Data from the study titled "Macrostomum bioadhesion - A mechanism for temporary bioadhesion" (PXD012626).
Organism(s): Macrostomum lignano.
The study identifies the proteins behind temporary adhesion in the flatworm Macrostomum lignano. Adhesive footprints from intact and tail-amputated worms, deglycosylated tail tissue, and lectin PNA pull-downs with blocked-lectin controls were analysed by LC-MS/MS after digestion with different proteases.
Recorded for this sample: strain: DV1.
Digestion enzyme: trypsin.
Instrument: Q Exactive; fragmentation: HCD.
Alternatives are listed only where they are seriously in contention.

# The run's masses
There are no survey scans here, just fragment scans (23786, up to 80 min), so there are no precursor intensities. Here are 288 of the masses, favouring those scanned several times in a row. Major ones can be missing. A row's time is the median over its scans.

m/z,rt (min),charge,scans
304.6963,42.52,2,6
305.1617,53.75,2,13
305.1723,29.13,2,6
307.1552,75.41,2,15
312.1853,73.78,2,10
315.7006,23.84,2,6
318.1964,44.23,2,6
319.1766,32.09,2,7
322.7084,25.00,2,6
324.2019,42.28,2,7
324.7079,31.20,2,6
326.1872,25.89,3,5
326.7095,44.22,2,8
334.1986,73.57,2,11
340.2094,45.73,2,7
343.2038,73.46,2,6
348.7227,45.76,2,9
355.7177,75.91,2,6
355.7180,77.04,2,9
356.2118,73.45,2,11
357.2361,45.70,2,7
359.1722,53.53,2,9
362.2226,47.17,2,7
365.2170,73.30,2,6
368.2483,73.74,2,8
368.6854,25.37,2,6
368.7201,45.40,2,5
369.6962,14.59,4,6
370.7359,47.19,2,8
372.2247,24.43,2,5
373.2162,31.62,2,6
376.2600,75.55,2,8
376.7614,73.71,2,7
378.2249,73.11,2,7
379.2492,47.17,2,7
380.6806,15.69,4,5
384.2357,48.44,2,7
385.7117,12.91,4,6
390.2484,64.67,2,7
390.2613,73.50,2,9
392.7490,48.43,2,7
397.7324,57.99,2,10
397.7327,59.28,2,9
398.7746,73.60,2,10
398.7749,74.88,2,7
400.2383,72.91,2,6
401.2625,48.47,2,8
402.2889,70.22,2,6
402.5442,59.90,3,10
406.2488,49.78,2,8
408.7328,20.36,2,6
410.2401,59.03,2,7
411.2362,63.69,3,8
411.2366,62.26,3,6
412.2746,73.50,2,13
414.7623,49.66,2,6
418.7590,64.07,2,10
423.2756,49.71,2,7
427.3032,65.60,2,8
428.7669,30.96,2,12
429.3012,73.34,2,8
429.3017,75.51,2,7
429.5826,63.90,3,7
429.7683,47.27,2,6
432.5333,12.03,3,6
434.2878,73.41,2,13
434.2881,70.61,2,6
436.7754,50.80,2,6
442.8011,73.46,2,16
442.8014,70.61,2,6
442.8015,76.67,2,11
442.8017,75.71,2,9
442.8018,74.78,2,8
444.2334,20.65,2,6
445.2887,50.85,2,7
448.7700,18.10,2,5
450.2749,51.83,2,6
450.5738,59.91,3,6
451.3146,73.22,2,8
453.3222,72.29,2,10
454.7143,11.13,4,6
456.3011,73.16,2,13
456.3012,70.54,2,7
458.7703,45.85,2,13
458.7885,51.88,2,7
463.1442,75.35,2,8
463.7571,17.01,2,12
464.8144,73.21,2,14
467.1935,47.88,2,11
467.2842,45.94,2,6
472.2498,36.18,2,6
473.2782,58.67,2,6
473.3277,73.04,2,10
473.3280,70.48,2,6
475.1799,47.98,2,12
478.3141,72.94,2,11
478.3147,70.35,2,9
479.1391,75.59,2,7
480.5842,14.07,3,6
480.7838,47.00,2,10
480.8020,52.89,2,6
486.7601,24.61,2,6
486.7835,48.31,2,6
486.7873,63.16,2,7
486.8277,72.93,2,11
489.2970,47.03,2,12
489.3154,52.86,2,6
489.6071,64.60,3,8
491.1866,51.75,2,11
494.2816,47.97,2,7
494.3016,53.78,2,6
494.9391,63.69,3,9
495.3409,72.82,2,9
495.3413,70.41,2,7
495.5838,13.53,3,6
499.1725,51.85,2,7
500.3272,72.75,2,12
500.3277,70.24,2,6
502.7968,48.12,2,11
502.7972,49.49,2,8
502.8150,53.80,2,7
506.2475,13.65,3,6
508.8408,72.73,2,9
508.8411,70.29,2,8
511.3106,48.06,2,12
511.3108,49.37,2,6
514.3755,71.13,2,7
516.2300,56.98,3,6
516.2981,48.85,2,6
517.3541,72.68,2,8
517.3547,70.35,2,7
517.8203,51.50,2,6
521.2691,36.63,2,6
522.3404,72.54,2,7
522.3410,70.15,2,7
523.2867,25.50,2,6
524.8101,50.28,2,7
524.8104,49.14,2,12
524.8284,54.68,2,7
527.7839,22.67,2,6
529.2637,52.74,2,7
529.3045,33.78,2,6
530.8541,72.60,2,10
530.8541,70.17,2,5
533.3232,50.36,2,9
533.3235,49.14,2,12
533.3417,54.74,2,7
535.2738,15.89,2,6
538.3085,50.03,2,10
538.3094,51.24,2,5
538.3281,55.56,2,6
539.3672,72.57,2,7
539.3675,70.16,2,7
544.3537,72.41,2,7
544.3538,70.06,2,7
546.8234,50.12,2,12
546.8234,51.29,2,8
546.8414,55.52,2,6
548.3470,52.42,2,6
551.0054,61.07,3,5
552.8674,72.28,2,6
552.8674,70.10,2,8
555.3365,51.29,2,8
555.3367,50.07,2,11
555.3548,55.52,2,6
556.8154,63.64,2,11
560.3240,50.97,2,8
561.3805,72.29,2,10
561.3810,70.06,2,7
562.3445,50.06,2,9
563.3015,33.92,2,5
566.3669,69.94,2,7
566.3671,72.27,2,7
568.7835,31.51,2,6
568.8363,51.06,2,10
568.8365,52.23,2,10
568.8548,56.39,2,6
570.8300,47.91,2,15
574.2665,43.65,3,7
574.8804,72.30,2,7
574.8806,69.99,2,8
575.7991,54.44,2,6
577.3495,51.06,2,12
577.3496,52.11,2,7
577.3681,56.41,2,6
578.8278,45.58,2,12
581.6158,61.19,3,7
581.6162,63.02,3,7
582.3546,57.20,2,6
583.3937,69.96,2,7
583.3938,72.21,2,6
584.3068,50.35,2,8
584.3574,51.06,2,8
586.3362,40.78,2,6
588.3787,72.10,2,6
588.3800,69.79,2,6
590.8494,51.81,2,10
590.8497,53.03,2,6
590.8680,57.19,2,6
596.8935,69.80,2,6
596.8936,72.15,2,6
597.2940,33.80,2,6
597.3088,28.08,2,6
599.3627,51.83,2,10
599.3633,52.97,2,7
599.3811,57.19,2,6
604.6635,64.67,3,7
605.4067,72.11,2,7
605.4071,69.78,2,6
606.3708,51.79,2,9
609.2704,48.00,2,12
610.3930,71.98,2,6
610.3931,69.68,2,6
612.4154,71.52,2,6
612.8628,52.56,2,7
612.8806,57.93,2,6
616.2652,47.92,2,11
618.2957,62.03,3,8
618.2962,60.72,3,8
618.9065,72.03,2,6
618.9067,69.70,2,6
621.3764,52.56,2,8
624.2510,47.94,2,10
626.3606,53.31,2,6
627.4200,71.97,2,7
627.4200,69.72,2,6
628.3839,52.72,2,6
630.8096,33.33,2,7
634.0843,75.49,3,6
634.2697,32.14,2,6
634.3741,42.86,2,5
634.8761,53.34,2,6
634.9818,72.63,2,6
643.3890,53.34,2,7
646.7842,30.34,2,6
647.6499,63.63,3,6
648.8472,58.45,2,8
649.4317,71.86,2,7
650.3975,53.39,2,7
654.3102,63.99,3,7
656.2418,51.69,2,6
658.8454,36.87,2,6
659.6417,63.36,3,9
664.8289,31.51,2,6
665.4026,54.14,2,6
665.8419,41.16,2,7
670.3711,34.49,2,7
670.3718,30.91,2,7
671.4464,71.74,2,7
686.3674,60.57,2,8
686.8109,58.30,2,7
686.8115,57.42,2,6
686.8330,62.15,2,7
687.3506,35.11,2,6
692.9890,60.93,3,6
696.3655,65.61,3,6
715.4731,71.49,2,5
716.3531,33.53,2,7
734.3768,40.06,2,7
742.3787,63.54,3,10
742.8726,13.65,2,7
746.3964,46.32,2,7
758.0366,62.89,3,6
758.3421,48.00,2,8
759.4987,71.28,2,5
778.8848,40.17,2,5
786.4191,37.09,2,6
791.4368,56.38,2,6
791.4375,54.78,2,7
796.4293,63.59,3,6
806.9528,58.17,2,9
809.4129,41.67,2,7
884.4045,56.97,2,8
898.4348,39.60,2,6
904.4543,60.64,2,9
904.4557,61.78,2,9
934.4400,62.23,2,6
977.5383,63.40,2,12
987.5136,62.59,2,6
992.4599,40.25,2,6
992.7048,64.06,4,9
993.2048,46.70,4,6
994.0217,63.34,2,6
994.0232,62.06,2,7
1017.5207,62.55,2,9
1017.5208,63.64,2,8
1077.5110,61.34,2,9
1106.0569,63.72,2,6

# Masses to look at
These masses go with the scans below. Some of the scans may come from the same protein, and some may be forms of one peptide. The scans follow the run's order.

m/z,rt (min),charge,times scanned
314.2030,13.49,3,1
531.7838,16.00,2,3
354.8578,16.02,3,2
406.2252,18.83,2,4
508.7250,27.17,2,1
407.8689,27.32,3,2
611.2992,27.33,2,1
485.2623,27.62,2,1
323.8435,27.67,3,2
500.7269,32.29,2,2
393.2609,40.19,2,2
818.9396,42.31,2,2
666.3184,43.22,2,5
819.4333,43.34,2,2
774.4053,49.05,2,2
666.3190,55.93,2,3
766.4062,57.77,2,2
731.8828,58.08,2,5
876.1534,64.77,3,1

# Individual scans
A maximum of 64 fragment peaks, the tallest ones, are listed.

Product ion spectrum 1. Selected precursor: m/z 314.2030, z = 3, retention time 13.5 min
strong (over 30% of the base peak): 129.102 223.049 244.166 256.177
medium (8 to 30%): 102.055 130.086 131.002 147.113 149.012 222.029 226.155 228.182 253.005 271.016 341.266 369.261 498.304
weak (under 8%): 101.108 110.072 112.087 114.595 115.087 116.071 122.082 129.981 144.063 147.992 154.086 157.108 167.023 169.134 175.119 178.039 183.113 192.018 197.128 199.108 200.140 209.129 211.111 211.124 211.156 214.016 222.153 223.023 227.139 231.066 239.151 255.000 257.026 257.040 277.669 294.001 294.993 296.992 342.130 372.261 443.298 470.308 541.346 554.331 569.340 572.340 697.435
Explained peaks:
y1: 147.113
y2: 244.166
y3: 372.261
y4: 443.298
y4 2+: 222.153
y5: 572.340
b2: 256.177
b3: 369.261
b4: 498.304
b5: 569.340
b6: 697.435
y1-H2O: 129.102
y1-NH3: 130.086
y2-H2O: 226.155
y2-NH3: 227.139
y5-H2O: 554.331
y5-H2O 2+: 277.669
b2-NH3: 239.151
a2: 228.182
a3: 341.266
a4: 470.308
a5: 541.346
imm K: 101.108
imm E: 102.055
imm R-NH3: 112.087
Suggested sequence: RVLEAKPK
Probability: 0.99
Runners-up: none found
Source protein: Uncharacterized protein (BOX15_Mlig005819g1, A0A267GL96)

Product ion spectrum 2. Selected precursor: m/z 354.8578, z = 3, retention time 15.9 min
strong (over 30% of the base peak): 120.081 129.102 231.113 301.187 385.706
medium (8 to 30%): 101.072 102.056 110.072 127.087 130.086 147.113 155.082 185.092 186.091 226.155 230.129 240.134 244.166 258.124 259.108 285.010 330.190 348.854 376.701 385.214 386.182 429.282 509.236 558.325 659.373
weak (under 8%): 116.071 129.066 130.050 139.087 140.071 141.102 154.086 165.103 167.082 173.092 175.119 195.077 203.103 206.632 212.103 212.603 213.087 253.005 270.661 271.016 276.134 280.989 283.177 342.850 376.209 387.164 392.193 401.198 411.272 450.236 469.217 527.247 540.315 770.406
Explained peaks:
y1: 147.113
y2: 244.166
y3: 301.187
y4: 429.282
y5: 558.325
y6: 659.373
y6 2+: 330.190
b2: 276.134
y1-H2O: 129.102
y1-NH3: 130.086
y2-H2O: 226.155
y3-H2O: 283.177
y4-H2O: 411.272
y4-NH3 2+: 206.632
y5-H2O: 540.315
y5-H2O 2+: 270.661
y7-NH3: 770.406
y7-H2O 2+: 385.214
y7-NH3 2+: 385.706
b2-H2O: 258.124
b2-NH3: 259.108
b3-H2O: 386.182
b3-NH3: 387.164
b7-H2O 2+: 401.198
a1: 101.072
precursor-H2O 3+: 348.854
int(GP-CO): 127.087
int(GP): 155.082
imm E: 102.056
imm F: 120.081
Suggested sequence: QFQTEKGPK
Probability: 0.99
Runners-up: none found
Source protein: Uncharacterized protein (BOX15_Mlig005819g1, A0A267GL96)

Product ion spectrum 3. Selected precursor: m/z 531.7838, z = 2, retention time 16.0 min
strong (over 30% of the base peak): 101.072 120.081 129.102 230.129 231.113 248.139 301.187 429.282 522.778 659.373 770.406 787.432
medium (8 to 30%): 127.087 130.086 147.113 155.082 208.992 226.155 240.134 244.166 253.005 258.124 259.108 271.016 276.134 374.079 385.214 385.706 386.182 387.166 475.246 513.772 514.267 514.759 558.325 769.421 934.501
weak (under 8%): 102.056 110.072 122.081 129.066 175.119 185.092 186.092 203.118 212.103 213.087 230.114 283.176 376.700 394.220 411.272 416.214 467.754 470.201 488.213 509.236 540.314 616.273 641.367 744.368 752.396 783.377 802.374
Same neutral mass as scan 2, in a different charge state and at about the same time. Shared peaks include that scan's b2, y1, y2, y3, y4, y5 and y6.
Explained peaks:
y1: 147.113
y2: 244.166
y3: 301.187
y4: 429.282
y5: 558.325
y6: 659.373
y7: 787.432
y7 2+: 394.220
y8: 934.501
y8 2+: 467.754
b2: 276.134
y1-H2O: 129.102
y1-NH3: 130.086
y2-H2O: 226.155
y3-H2O: 283.176
y4-H2O: 411.272
y5-H2O: 540.314
y6-H2O: 641.367
y7-H2O: 769.421
y7-NH3: 770.406
y7-H2O 2+: 385.214
y7-NH3 2+: 385.706
b2-H2O: 258.124
b2-NH3: 259.108
b3-H2O: 386.182
b3-NH3: 387.166
b4-NH3: 488.213
b5-H2O: 616.273
b6-H2O: 744.368
b7-NH3: 802.374
a1: 101.072
a2: 248.139
precursor-H2O 2+: 522.778
int(GP-CO): 127.087
int(GP): 155.082
int(QT-H2O): 212.103
int(QT): 230.114
int(TEKG): 416.214
imm E: 102.056
imm F: 120.081
Suggested sequence: QFQTEKGPK
Probability: 0.99
Runners-up: none found
Source protein: Uncharacterized protein (BOX15_Mlig005819g1, A0A267GL96)

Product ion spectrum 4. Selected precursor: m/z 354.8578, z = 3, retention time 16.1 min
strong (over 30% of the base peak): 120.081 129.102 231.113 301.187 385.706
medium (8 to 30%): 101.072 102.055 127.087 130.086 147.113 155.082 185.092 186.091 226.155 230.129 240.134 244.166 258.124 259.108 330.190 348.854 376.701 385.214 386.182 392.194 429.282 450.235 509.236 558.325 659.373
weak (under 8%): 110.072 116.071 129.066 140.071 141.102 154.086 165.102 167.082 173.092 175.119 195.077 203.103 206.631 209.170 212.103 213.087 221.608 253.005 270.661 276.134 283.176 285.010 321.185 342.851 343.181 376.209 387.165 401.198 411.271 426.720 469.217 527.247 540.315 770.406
The same precursor as scan 2 and at about the same time. The peaks in common include that scan's b2, y1, y2, y3, y4, y5, y6 and y6 2+.
Explained peaks:
y1: 147.113
y2: 244.166
y3: 301.187
y4: 429.282
y5: 558.325
y6: 659.373
y6 2+: 330.190
b2: 276.134
y1-H2O: 129.102
y1-NH3: 130.086
y2-H2O: 226.155
y3-H2O: 283.176
y4-H2O: 411.271
y4-NH3 2+: 206.631
y5-H2O: 540.315
y5-H2O 2+: 270.661
y6-H2O 2+: 321.185
y7-NH3: 770.406
y7-H2O 2+: 385.214
y7-NH3 2+: 385.706
b2-H2O: 258.124
b2-NH3: 259.108
b3-H2O: 386.182
b3-NH3: 387.165
b7-H2O 2+: 401.198
a1: 101.072
precursor-H2O 3+: 348.854
int(GP-CO): 127.087
int(GP): 155.082
imm E: 102.055
imm F: 120.081
Suggested sequence: QFQTEKGPK
Probability: 0.99
Runners-up: none found
Source protein: Uncharacterized protein (BOX15_Mlig005819g1, A0A267GL96)

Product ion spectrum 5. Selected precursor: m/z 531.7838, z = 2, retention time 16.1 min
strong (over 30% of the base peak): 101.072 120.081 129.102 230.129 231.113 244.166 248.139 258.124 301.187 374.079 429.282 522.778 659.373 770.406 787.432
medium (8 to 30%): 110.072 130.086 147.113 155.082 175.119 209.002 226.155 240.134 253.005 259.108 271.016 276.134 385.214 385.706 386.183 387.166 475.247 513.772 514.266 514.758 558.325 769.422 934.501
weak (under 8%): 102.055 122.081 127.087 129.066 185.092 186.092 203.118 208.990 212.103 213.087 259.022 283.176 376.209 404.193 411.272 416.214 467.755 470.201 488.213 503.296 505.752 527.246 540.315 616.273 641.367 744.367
Same precursor as scan 3 and at about the same time. Recurring here: that scan's y2, y3, y4, y5, y6, y7, y8 and y8 2+.
Explained peaks:
y1: 147.113
y2: 244.166
y3: 301.187
y4: 429.282
y5: 558.325
y6: 659.373
y7: 787.432
y8: 934.501
y8 2+: 467.755
b2: 276.134
b3: 404.193
y1-H2O: 129.102
y1-NH3: 130.086
y2-H2O: 226.155
y3-H2O: 283.176
y4-H2O: 411.272
y5-H2O: 540.315
y6-H2O: 641.367
y7-H2O: 769.422
y7-NH3: 770.406
y7-H2O 2+: 385.214
y7-NH3 2+: 385.706
b2-H2O: 258.124
b2-NH3: 259.108
b3-H2O: 386.183
b3-NH3: 387.166
b4-NH3: 488.213
b5-H2O: 616.273
b6-H2O: 744.367
a1: 101.072
a2: 248.139
precursor-H2O 2+: 522.778
int(GP-CO): 127.087
int(GP): 155.082
int(TEKG): 416.214
imm E: 102.055
imm F: 120.081
Suggested sequence: QFQTEKGPK
Probability: 0.99
Runners-up: none found
Source protein: Uncharacterized protein (BOX15_Mlig005819g1, A0A267GL96)

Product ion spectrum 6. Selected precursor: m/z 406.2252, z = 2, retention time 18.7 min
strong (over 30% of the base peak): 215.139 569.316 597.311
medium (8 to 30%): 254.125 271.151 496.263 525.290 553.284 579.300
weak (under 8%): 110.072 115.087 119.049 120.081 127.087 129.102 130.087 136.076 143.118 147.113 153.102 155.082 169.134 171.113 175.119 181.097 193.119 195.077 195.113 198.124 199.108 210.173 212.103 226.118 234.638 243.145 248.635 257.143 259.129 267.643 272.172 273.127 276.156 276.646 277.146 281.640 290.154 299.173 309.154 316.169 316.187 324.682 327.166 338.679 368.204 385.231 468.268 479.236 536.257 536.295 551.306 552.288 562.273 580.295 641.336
Explained peaks:
y2: 215.139
y3: 316.187
b2: 271.151
b3: 368.204
b4: 496.263
b4 2+: 248.635
b5: 597.311
b2-NH3: 254.125
b4-NH3: 479.236
b5-H2O: 579.300
b5-H2O 2+: 290.154
b6-H2O 2+: 338.679
a4: 468.268
a5: 569.316
int(TP-CO): 171.113
int(TP-H2O): 181.097
int(PQ-CO): 198.124
int(TP): 199.108
int(PQ): 226.118
int(PQT-H2O): 309.154
int(PQT): 327.166
Suggested sequence: NRPQTPV
Probability: 0.80
Runners-up: none found
Source protein: Uncharacterized protein (BOX15_Mlig005819g1, A0A267GL96), if the peptide is right

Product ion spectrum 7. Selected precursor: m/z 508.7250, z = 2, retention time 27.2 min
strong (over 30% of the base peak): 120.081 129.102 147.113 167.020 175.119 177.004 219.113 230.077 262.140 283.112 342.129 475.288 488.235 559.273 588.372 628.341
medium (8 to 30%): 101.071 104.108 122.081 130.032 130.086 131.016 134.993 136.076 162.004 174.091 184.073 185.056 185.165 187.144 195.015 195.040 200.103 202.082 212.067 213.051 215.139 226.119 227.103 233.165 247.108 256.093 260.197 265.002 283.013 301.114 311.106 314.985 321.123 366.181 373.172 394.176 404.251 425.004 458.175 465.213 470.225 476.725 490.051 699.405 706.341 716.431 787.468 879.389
Explained peaks:
y1: 147.113
y2: 262.140
y4: 488.235
y5: 559.273
y6: 706.341
b2: 311.106
b3: 458.175
y1-H2O: 129.102
y1-NH3: 130.086
y3-H2O: 373.172
y4-H2O: 470.225
b2-CH4SO: 247.108
b3-CH4SO: 394.176
b4-CH4SO: 465.213
a2: 283.112
precursor-CH4SO 2+: 476.725
int(PED): 342.129
imm F: 120.081
imm Y: 136.076
Suggested sequence: M[Oxidation]YFAPEDK
Probability: 0.99
Runners-up: none found
Source protein: Uncharacterized protein (BOX15_Mlig005819g1, A0A267GL96)
Apparently also in the isolation window: DNAQLAGSLK, charge 2, m/z 508.77; its peaks: b2 230.077, y2 260.197, b3 301.114, y4 404.251, y5 475.288, y6 588.372, y7 716.431, y8 787.468

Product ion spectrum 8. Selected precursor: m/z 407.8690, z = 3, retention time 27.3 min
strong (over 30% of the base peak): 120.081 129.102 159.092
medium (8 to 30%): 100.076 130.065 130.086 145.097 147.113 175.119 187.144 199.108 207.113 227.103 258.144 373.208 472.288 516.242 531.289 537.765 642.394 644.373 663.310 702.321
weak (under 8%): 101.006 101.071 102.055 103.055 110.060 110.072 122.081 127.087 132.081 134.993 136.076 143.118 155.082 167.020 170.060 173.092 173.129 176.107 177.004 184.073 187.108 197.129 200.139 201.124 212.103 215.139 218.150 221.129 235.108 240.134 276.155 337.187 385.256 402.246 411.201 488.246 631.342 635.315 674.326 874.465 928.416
Explained peaks:
y1: 147.113
y2: 276.155
y3: 373.208
y3 2+: 187.108
y8 2+: 537.765
b5: 663.310
y1-H2O: 129.102
y1-NH3: 130.086
y2-H2O: 258.144
a2: 221.129
a5: 635.315
int(PE-CO): 199.108
int(PE): 227.103
int(TREE): 516.242
imm E: 102.055
imm F: 120.081
imm W: 159.092
Suggested sequence: FTREEWPEK
Probability: 0.99
Runners-up: none found
Source protein: Uncharacterized protein (BOX15_Mlig005819g1, A0A267GL96)

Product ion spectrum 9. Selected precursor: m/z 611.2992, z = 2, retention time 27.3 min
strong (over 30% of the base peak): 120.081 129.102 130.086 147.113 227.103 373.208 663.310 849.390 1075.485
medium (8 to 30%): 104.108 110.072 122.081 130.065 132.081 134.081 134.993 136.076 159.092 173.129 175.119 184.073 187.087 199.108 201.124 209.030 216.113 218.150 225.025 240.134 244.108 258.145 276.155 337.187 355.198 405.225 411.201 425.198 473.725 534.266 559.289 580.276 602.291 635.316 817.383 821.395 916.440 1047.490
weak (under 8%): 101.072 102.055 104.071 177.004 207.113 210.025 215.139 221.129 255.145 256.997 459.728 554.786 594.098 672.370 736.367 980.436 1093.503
The same neutral mass as scan 8, in a different charge state and at about the same time. Shared peaks include that scan's b5, y1, y2 and y3.
Explained peaks:
y1: 147.113
y2: 276.155
y3: 373.208
y4: 559.289
b3: 405.225
b4: 534.266
b5: 663.310
b6: 849.390
b6 2+: 425.198
b7 2+: 473.725
b8: 1075.485
y1-H2O: 129.102
y1-NH3: 130.086
y2-H2O: 258.145
y3-H2O: 355.198
a2: 221.129
a5: 635.316
a6: 821.395
a8: 1047.490
precursor-H2O 2+: 602.291
int(PE-CO): 199.108
int(PE): 227.103
imm E: 102.055
imm F: 120.081
imm W: 159.092
Suggested sequence: FTREEWPEK
Probability: 0.99
Runners-up: none found
Source protein: Uncharacterized protein (BOX15_Mlig005819g1, A0A267GL96)

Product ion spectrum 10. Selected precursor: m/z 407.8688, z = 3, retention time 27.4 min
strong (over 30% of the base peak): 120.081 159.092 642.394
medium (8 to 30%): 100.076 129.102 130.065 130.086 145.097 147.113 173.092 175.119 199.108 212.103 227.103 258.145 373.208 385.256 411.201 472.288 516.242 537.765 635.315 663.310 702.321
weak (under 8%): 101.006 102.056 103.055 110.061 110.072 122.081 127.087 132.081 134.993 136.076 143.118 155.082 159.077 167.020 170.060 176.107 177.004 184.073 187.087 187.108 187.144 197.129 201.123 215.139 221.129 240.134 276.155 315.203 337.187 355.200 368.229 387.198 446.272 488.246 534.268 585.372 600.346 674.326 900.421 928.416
The same precursor as scan 8 and at about the same time. Shared peaks include scan 8's b5, y1, y2, y3, y3 2+ and y8 2+.
Explained peaks:
y1: 147.113
y2: 276.155
y3: 373.208
y3 2+: 187.108
y8 2+: 537.765
b4: 534.268
b5: 663.310
y1-H2O: 129.102
y1-NH3: 130.086
y2-H2O: 258.145
y3-H2O: 355.200
a2: 221.129
a5: 635.315
int(PE-CO): 199.108
int(PE): 227.103
int(TRE): 387.198
int(TREE): 516.242
imm E: 102.056
imm F: 120.081
imm W: 159.092
Suggested sequence: FTREEWPEK
Probability: 0.99
Runners-up: none found
Source protein: Uncharacterized protein (BOX15_Mlig005819g1, A0A267GL96)

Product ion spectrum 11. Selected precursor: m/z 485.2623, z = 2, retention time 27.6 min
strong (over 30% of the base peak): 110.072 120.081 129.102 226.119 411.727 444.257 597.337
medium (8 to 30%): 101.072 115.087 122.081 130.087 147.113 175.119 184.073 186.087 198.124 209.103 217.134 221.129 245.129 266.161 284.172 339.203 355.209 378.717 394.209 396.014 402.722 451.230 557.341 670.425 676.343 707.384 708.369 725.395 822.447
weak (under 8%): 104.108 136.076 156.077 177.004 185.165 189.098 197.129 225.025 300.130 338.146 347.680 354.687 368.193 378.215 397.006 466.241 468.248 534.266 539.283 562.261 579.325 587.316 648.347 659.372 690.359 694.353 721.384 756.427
Explained peaks:
y1: 147.113
y2: 284.172
y3: 355.209
y5: 597.337
y6: 725.395
y7: 822.447
y7 2+: 411.727
b2: 245.129
y1-H2O: 129.102
y1-NH3: 130.087
y2-H2O: 266.161
y4-H2O: 466.241
y5-H2O: 579.325
y6-H2O: 707.384
y6-NH3: 708.369
y6-NH3 2+: 354.687
y7-H2O 2+: 402.722
a2: 217.134
int(PQ-CO): 198.124
int(AH): 209.103
int(PQ): 226.119
int(EAH): 338.146
int(PQL): 339.203
int(LEAH): 451.230
int(PQLE): 468.248
int(PQLEA): 539.283
int(PQLEAH): 676.343
imm Q: 101.072
imm H: 110.072
imm F: 120.081
Suggested sequence: FPQLEAHK
Probability: 0.99
Runners-up: none found
Source protein: Uncharacterized protein (BOX15_Mlig005819g1, A0A267GL96)

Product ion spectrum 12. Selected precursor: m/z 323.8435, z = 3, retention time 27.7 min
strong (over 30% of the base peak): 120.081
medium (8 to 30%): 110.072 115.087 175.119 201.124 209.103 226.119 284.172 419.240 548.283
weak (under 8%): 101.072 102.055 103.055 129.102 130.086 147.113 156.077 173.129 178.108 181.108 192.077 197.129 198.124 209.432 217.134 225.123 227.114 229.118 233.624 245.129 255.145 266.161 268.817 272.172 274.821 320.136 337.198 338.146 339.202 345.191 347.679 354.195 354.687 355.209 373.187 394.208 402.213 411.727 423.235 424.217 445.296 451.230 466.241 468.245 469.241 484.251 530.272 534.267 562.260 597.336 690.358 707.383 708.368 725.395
The same neutral mass as scan 11, at another charge and at about the same time. Recurring here: that scan's b2, y1, y2, y3, y5, y6 and y7 2+.
Explained peaks:
y1: 147.113
y2: 284.172
y3: 355.209
y3 2+: 178.108
y4: 484.251
y5: 597.336
y6: 725.395
y7 2+: 411.727
y7 3+: 274.821
b2: 245.129
b3: 373.187
y1-H2O: 129.102
y1-NH3: 130.086
y2-H2O: 266.161
y3-H2O: 337.198
y4-H2O: 466.241
y4-H2O 2+: 233.624
y6-H2O: 707.383
y6-NH3: 708.368
y6-H2O 2+: 354.195
y6-NH3 2+: 354.687
b4-NH3: 469.241
a2: 217.134
a3: 345.191
int(AH-CO): 181.108
int(PQ-CO): 198.124
int(AH): 209.103
int(PQ): 226.119
int(EAH-H2O): 320.136
int(EAH): 338.146
int(PQL): 339.202
int(LEAH): 451.230
int(PQLE): 468.245
imm Q: 101.072
imm E: 102.055
imm H: 110.072
imm F: 120.081
Suggested sequence: FPQLEAHK
Probability: 0.99
Runners-up: none found
Source protein: Uncharacterized protein (BOX15_Mlig005819g1, A0A267GL96)

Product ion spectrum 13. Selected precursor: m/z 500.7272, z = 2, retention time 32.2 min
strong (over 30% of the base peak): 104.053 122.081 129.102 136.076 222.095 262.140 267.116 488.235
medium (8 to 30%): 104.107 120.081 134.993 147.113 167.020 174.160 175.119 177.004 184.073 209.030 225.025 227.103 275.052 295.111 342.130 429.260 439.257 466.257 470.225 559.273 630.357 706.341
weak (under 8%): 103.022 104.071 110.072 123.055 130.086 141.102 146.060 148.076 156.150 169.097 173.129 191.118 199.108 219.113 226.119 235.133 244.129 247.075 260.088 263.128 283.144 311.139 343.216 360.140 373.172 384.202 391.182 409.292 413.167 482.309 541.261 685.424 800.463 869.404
Against scan 7, the neutral mass is about 16.00 Da lighter. The peaks in common include that scan's y1, y2, y4, y5 and y6. Shifted by that mass: that scan's b2 to 295.111.
Explained peaks:
y1: 147.113
y2: 262.140
y3: 391.182
y4: 488.235
y5: 559.273
y6: 706.341
y7: 869.404
b2: 295.111
y1-H2O: 129.102
y1-NH3: 130.086
y2-H2O: 244.129
y3-H2O: 373.172
y4-H2O: 470.225
y5-H2O: 541.261
a2: 267.116
int(AP-CO): 141.102
int(AP): 169.097
int(FA-CO): 191.118
int(PE-CO): 199.108
int(FA): 219.113
int(PE): 227.103
int(YF-CO): 283.144
int(YF): 311.139
int(PED): 342.130
int(APED): 413.167
imm M: 104.053
imm F: 120.081
imm Y: 136.076
Suggested sequence: MYFAPEDK
Probability: 0.99
Runners-up: none found
Source protein: Uncharacterized protein (BOX15_Mlig005819g1, A0A267GL96)

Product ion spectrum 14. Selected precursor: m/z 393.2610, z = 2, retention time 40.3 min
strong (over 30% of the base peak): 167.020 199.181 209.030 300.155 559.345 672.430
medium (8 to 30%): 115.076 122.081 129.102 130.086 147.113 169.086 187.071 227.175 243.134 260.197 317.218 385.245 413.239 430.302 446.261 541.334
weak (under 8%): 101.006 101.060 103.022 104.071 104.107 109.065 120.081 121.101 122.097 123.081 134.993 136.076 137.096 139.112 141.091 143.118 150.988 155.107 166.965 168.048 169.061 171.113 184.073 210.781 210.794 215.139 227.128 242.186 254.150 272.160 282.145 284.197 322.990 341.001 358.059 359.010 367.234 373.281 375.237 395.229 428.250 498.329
Explained peaks:
y1: 147.113
y2: 260.197
y3: 373.281
y4: 430.302
y5: 559.345
y6: 672.430
b2: 227.175
b4: 413.239
y1-H2O: 129.102
y1-NH3: 130.086
y2-H2O: 242.186
y5-H2O: 541.334
b4-H2O: 395.229
a2: 199.181
a4: 385.245
int(GL-CO): 143.118
int(EG-H2O): 169.061
int(GL): 171.113
int(EG): 187.071
int(IE-CO): 215.139
int(IE): 243.134
int(IEG-H2O): 282.145
int(GLL): 284.197
int(IEG): 300.155
Suggested sequence: LIEGLLK
Probability: 0.55
Runners-up: LLLEGIK (0.40)
Source protein: Uncharacterized protein (BOX15_Mlig005819g1, A0A267GL96), if the peptide is right

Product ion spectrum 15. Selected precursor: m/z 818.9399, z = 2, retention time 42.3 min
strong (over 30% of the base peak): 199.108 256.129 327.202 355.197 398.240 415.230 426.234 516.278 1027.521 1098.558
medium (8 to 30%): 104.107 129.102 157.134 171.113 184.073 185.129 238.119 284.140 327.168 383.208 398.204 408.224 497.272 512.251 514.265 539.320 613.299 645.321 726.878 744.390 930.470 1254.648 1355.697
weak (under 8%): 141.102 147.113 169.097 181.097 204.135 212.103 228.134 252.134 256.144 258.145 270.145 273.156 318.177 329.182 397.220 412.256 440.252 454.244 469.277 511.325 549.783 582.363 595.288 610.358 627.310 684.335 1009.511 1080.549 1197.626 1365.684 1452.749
Explained peaks:
y1: 147.113
y2: 204.135
y3: 318.177
y4: 415.230
y5: 516.278
y6: 645.321
y7: 744.390
y8: 930.470
y9: 1027.521
y9 2+: 514.265
y10: 1098.558
y10 2+: 549.783
y11: 1197.626
y12: 1254.648
y13: 1355.697
y14: 1452.749
y14 2+: 726.878
b2: 185.129
b5: 440.252
b6: 539.320
b7: 610.358
y1-H2O: 129.102
y4-H2O: 397.220
y4-NH3: 398.204
y6-H2O: 627.310
y9-H2O: 1009.511
y10-H2O: 1080.549
a2: 157.134
a5: 412.256
a6: 511.325
a7: 582.363
int(AP-CO): 141.102
int(AP): 169.097
int(VA): 171.113
int(PT-H2O): 181.097
int(PT): 199.108
int(PN): 212.103
int(GVA): 228.134
int(PTG-H2O): 238.119
int(APT-H2O): 252.134
int(PTG): 256.129
int(PW-CO): 256.144
int(TGV): 258.145
int(APT): 270.145
int(PW): 284.140
int(APTG): 327.168
int(TGVA): 329.182
int(PTGV): 355.197
int(PWV): 383.208
int(PTGVA): 426.234
int(VAPW): 454.244
int(PWVE): 512.251
int(PWVET): 613.299
Suggested sequence: IAPTGVAPWVETPNGK
Probability: 0.99
Runners-up: none found
Source protein: Uncharacterized protein (BOX15_Mlig005819g1, A0A267GL96)

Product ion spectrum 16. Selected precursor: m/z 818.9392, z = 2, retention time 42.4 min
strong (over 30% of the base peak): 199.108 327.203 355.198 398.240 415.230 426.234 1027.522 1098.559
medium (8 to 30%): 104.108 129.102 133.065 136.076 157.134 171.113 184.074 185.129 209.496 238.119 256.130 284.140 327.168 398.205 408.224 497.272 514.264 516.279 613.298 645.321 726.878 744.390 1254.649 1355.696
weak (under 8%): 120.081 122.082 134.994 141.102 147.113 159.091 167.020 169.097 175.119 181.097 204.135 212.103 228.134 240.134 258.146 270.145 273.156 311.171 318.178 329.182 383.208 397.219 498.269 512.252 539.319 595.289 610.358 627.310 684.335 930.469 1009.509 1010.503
The same precursor as scan 15 and at about the same time. Shared peaks include that scan's y7, y8, y9, y9 2+, y10, y12, y13 and y14 2+.
Explained peaks:
y1: 147.113
y2: 204.135
y3: 318.178
y4: 415.230
y5: 516.279
y6: 645.321
y7: 744.390
y8: 930.469
y9: 1027.522
y9 2+: 514.264
y10: 1098.559
y12: 1254.649
y13: 1355.696
y14 2+: 726.878
b2: 185.129
b6: 539.319
b7: 610.358
y1-H2O: 129.102
y4-H2O: 397.219
y4-NH3: 398.205
y5-H2O: 498.269
y6-H2O: 627.310
y9-H2O: 1009.509
y9-NH3: 1010.503
a2: 157.134
int(AP-CO): 141.102
int(AP): 169.097
int(VA): 171.113
int(PT-H2O): 181.097
int(PT): 199.108
int(PN): 212.103
int(GVA): 228.134
int(PTG-H2O): 238.119
int(TGV-H2O): 240.134
int(PTG): 256.130
int(TGV): 258.146
int(APT): 270.145
int(PW): 284.140
int(APTG): 327.168
int(TGVA): 329.182
int(PTGV): 355.198
int(PWV): 383.208
int(PTGVA): 426.234
int(PWVE): 512.252
int(PWVET): 613.298
imm W: 159.091
Suggested sequence: IAPTGVAPWVETPNGK
Probability: 0.99
Runners-up: none found
Source protein: Uncharacterized protein (BOX15_Mlig005819g1, A0A267GL96)

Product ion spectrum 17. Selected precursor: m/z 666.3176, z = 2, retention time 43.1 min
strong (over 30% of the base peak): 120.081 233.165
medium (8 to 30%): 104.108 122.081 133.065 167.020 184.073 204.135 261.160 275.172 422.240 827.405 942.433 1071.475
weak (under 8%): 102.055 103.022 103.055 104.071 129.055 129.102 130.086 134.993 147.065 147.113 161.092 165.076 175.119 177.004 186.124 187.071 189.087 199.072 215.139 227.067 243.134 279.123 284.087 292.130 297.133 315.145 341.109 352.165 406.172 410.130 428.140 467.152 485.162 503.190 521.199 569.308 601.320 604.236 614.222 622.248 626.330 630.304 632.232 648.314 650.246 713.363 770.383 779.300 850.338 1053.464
Explained peaks:
y1: 147.113
y2: 204.135
y3: 275.172
y4: 422.240
y5: 569.308
y6: 626.330
y7: 713.363
y8: 770.383
y9: 827.405
y10: 942.433
y11: 1071.475
b2: 261.160
y1-H2O: 129.102
y1-NH3: 130.086
y2-H2O: 186.124
y11-H2O: 1053.464
a2: 233.165
int(IE-CO): 215.139
int(IE): 243.134
int(SGF): 292.130
int(GFF): 352.165
imm E: 102.055
imm F: 120.081
Suggested sequence: FIEDGGSGFFAGK
Probability: 0.99
Runners-up: none found
Source protein: Uncharacterized protein (BOX15_Mlig005819g1, A0A267GL96)

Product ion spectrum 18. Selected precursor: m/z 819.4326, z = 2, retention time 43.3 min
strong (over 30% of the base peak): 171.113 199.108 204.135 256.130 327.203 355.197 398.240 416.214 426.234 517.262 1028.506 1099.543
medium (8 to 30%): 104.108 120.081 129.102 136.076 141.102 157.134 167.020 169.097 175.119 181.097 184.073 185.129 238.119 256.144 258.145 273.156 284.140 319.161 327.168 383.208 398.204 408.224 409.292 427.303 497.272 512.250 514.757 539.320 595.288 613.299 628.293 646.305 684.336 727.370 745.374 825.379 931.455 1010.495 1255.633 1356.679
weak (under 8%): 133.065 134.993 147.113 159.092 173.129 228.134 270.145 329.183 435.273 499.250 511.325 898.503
Against scan 15, the neutral mass is about 0.99 Da heavier. Recurring here: scan 15's b2, b6, y1 and y2. Shifted by that mass: scan 15's y3 to 319.161, y4 to 416.214, y5 to 517.262, y6 to 646.305, y7 to 745.374.
Explained peaks:
y1: 147.113
y2: 204.135
y3: 319.161
y4: 416.214
y5: 517.262
y6: 646.305
y7: 745.374
y8: 931.455
y9: 1028.506
y9 2+: 514.757
y10: 1099.543
y12: 1255.633
y13: 1356.679
y14 2+: 727.370
b2: 185.129
b6: 539.320
y1-H2O: 129.102
y4-H2O: 398.204
y5-H2O: 499.250
y6-H2O: 628.293
y9-H2O: 1010.495
a2: 157.134
a6: 511.325
int(GVA): 228.134
int(PTG-H2O): 238.119
int(PTG): 256.130
int(TGV): 258.145
int(APT): 270.145
int(APTG): 327.168
int(TGVA): 329.183
int(PTGV): 355.197
int(PWV): 383.208
int(PTGVA): 426.234
int(PWVE): 512.250
int(PWVET): 613.299
imm W: 159.092
Suggested sequence: IAPTGVAPWVETPN[Deamidated]GK
Probability: 0.99
Runners-up: none found
Source protein: Uncharacterized protein (BOX15_Mlig005819g1, A0A267GL96)

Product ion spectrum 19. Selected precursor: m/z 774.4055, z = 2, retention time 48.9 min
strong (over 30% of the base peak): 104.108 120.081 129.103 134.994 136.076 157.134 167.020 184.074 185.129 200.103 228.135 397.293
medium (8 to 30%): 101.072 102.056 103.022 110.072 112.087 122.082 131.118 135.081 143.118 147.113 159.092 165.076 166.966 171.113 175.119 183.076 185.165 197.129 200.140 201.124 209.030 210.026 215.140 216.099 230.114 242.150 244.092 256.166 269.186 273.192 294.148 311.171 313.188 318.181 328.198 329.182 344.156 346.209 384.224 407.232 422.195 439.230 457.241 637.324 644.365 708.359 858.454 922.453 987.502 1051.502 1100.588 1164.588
Explained peaks:
y1: 147.113
y2: 294.148
y3: 407.232
y5: 637.324
y6: 708.359
y8: 922.453
y9: 1051.502
y10: 1164.588
b2: 185.129
b3: 256.166
b4: 384.224
y1-H2O: 129.103
y6-CH4SO: 644.365
y8-CH4SO: 858.454
y9-CH4SO: 987.502
y10-CH4SO: 1100.588
a2: 157.134
imm Q: 101.072
imm E: 102.056
Suggested sequence: ALAQIEDVATELM[Oxidation]K
Probability: 0.99
Runners-up: none found
Source protein: Uncharacterized protein (BOX15_Mlig005819g1, A0A267GL96)

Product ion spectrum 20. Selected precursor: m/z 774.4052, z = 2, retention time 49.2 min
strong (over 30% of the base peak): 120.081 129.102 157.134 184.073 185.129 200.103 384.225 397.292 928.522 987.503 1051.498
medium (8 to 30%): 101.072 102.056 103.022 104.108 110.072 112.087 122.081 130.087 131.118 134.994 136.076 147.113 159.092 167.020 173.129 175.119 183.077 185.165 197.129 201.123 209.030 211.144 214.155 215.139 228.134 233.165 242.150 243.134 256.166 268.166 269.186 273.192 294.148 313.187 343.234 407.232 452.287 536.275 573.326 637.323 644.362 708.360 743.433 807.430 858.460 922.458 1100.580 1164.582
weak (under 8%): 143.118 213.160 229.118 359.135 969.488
The same precursor as scan 19 and at about the same time. Shared peaks include that scan's y1, y2, y3, y5, y6, y8, y9 and y10.
Explained peaks:
y1: 147.113
y2: 294.148
y3: 407.232
y4: 536.275
y5: 637.323
y6: 708.360
y7: 807.430
y8: 922.458
y9: 1051.498
y10: 1164.582
b2: 185.129
b3: 256.166
b4: 384.225
y1-H2O: 129.102
y1-NH3: 130.087
y3-CH4SO: 343.234
y5-CH4SO: 573.326
y6-CH4SO: 644.362
y7-CH4SO: 743.433
y8-CH4SO: 858.460
y9-CH4SO: 987.503
y10-CH4SO: 1100.580
a2: 157.134
int(LAQ): 313.187
imm Q: 101.072
imm E: 102.056
Suggested sequence: ALAQIEDVATELM[Oxidation]K
Probability: 0.99
Runners-up: none found
Source protein: Uncharacterized protein (BOX15_Mlig005819g1, A0A267GL96)

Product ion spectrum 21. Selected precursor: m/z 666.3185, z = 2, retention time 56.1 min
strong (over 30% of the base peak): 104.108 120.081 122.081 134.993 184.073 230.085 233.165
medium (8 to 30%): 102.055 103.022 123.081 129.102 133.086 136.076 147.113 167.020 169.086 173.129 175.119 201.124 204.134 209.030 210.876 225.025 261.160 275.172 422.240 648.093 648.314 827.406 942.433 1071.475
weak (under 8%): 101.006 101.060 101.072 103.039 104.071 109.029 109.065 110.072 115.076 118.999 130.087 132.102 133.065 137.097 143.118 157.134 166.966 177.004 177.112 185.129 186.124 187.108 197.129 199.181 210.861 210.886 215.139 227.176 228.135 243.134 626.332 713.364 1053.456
The same precursor as scan 17, but 13 min later. The peaks in common include scan 17's y2, y3, y4, y6, y7, y9, y10 and y11.
Explained peaks:
y1: 147.113
y2: 204.134
y3: 275.172
y4: 422.240
y6: 626.332
y7: 713.364
y9: 827.406
y10: 942.433
y11: 1071.475
b2: 261.160
y1-H2O: 129.102
y1-NH3: 130.087
y2-H2O: 186.124
y2-NH3: 187.108
y11-H2O: 1053.456
a2: 233.165
imm E: 102.055
imm F: 120.081
Suggested sequence: FIEDGGSGFFAGK
Probability: 0.99
Runners-up: none found
Source protein: Uncharacterized protein (BOX15_Mlig005819g1, A0A267GL96)

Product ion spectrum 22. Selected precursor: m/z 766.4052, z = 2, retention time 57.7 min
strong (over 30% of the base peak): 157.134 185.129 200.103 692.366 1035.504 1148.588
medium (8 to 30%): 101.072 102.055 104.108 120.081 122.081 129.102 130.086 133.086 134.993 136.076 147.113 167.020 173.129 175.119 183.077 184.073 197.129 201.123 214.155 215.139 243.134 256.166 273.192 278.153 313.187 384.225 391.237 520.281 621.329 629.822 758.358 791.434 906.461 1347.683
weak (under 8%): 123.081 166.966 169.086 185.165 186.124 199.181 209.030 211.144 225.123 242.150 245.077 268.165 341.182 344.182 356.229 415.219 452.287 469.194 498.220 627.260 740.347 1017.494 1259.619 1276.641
Compared with scan 20, this peptide measures about 16.00 Da lighter. Shared peaks include scan 20's b2, b3, b4 and y1. Moved by the same mass: that scan's y2 to 278.153, y3 to 391.237, y4 to 520.281, y5 to 621.329, y6 to 692.366.
Explained peaks:
y1: 147.113
y2: 278.153
y3: 391.237
y4: 520.281
y5: 621.329
y6: 692.366
y7: 791.434
y8: 906.461
y9: 1035.504
y10: 1148.588
y11: 1276.641
y12: 1347.683
b2: 185.129
b3: 256.166
b4: 384.225
y1-H2O: 129.102
y1-NH3: 130.086
y9-H2O: 1017.494
y11-NH3: 1259.619
y11-H2O 2+: 629.822
a2: 157.134
a4: 356.229
int(AQ): 200.103
int(QI-CO): 214.155
int(IE-CO): 215.139
int(IE-H2O): 225.123
int(QI): 242.150
int(IE): 243.134
int(ED): 245.077
int(LAQ): 313.187
int(TEL): 344.182
int(ATEL): 415.219
imm Q: 101.072
imm E: 102.055
Suggested sequence: ALAQIEDVATELMK
Probability: 0.99
Runners-up: none found
Source protein: Uncharacterized protein (BOX15_Mlig005819g1, A0A267GL96)

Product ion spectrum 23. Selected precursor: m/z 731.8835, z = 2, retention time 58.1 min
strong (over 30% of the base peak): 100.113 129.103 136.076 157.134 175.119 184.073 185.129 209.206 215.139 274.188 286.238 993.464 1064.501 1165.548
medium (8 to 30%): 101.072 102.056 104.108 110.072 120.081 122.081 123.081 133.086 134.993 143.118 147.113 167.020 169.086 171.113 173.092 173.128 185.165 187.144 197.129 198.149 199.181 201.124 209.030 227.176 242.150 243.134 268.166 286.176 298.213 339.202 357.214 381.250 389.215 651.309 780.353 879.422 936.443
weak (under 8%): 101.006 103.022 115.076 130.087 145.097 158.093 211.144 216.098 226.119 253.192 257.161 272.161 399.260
Explained peaks:
y1: 175.119
y2: 274.188
y3: 389.215
y5: 651.309
y6: 780.353
y7: 879.422
y8: 936.443
y9: 993.464
y10: 1064.501
y11: 1165.548
b2: 185.129
b3: 298.213
b4: 399.260
y1-NH3: 158.093
y2-NH3: 257.161
b4-H2O: 381.250
a2: 157.134
int(TA-CO): 145.097
int(TA): 173.092
int(LT-CO): 187.144
int(LT-H2O): 197.129
int(LT): 215.139
int(ALT-H2O): 268.166
int(ALT): 286.176
int(ALTA): 357.214
imm E: 102.056
imm F: 120.081
Suggested sequence: LALTAGGVEFDDVR
Probability: 0.99
Runners-up: none found
Source protein: Uncharacterized protein (BOX15_Mlig005819g1, A0A267GL96)

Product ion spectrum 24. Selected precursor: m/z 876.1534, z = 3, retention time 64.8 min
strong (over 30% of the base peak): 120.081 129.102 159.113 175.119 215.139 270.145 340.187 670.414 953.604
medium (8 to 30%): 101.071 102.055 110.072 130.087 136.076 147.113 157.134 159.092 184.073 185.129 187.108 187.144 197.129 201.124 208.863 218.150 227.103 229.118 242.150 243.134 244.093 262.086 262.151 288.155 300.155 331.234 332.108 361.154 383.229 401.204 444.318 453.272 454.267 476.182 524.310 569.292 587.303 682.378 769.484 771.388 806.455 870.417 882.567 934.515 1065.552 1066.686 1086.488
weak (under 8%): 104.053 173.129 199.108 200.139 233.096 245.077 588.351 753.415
Explained peaks:
y1: 147.113
y2: 218.150
y3: 331.234
y4: 444.318
y6: 670.414
y7: 769.484
y8: 882.567
y9: 953.604
y10: 1066.686
b2: 187.108
b3: 288.155
b6: 587.303
y1-H2O: 129.102
y1-NH3: 130.087
y2-H2O: 200.139
y2-NH3: 201.124
b3-H2O: 270.145
b4-H2O: 383.229
b5-H2O: 454.267
b6-H2O: 569.292
b7-H2O: 682.378
b8-H2O: 753.415
a2: 159.113
int(LA-CO): 157.134
int(LA): 185.129
int(TL-CO): 187.144
int(VP): 197.129
int(PE-CO): 199.108
int(TL): 215.139
int(PE): 227.103
int(DL): 229.118
int(QL): 242.150
int(EL): 243.134
int(DQ): 244.093
int(NM[Oxidation]): 262.086
int(LAD): 300.155
int(PEL): 340.187
int(VNM[Oxidation]): 361.154
int(TLAD): 401.204
int(PELL): 453.272
int(NM[Oxidation]VD): 476.182
int(PELLA): 524.310
imm Q: 101.071
imm E: 102.055
imm M: 104.053
Suggested sequence: SVTLADLASVNM[Oxidation]VDQLALVPELLAK
Probability: 0.99
Runners-up: none found
Source protein: Uncharacterized protein (BOX15_Mlig005819g1, A0A267GL96)

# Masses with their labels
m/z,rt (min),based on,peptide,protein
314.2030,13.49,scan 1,RVLEAKPK,Uncharacterized protein (A0A267GL96)
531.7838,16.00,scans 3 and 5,QFQTEKGPK,Uncharacterized protein (A0A267GL96)
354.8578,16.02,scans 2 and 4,QFQTEKGPK,Uncharacterized protein (A0A267GL96)
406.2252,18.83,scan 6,NRPQTPV (uncertain),"Uncharacterized protein (A0A267GL96), if the peptide is right"
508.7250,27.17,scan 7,M[Oxidation]YFAPEDK,Uncharacterized protein (A0A267GL96)
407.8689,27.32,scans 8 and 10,FTREEWPEK,Uncharacterized protein (A0A267GL96)
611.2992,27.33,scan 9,FTREEWPEK,Uncharacterized protein (A0A267GL96)
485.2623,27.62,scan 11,FPQLEAHK,Uncharacterized protein (A0A267GL96)
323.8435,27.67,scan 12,FPQLEAHK,Uncharacterized protein (A0A267GL96)
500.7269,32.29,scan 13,MYFAPEDK,Uncharacterized protein (A0A267GL96)
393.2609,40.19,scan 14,LIEGLLK (uncertain),"Uncharacterized protein (A0A267GL96), if the peptide is right"
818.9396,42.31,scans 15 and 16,IAPTGVAPWVETPNGK,Uncharacterized protein (A0A267GL96)
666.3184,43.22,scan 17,FIEDGGSGFFAGK,Uncharacterized protein (A0A267GL96)
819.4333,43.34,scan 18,IAPTGVAPWVETPN[Deamidated]GK,Uncharacterized protein (A0A267GL96)
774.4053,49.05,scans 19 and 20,ALAQIEDVATELM[Oxidation]K,Uncharacterized protein (A0A267GL96)
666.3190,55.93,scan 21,FIEDGGSGFFAGK,Uncharacterized protein (A0A267GL96)
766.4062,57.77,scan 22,ALAQIEDVATELMK,Uncharacterized protein (A0A267GL96)
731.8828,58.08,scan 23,LALTAGGVEFDDVR,Uncharacterized protein (A0A267GL96)
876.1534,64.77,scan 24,SVTLADLASVNM[Oxidation]VDQLALVPELLAK,Uncharacterized protein (A0A267GL96)

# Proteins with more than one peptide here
- Scans 1, 2, 3, 4, 5, 7, 8, 9, 10, 11, 12, 13, 15, 16, 17, 18, 19, 20, 21, 22, 23 and 24: 10 peptides of Uncharacterized protein (BOX15_Mlig005819g1, A0A267GL96). These scans cover residues 50-72, 75-90, 121-142, 149-157, 165-210 and 212-219 of its 232 residues. Scans 6 and 14 may belong here too.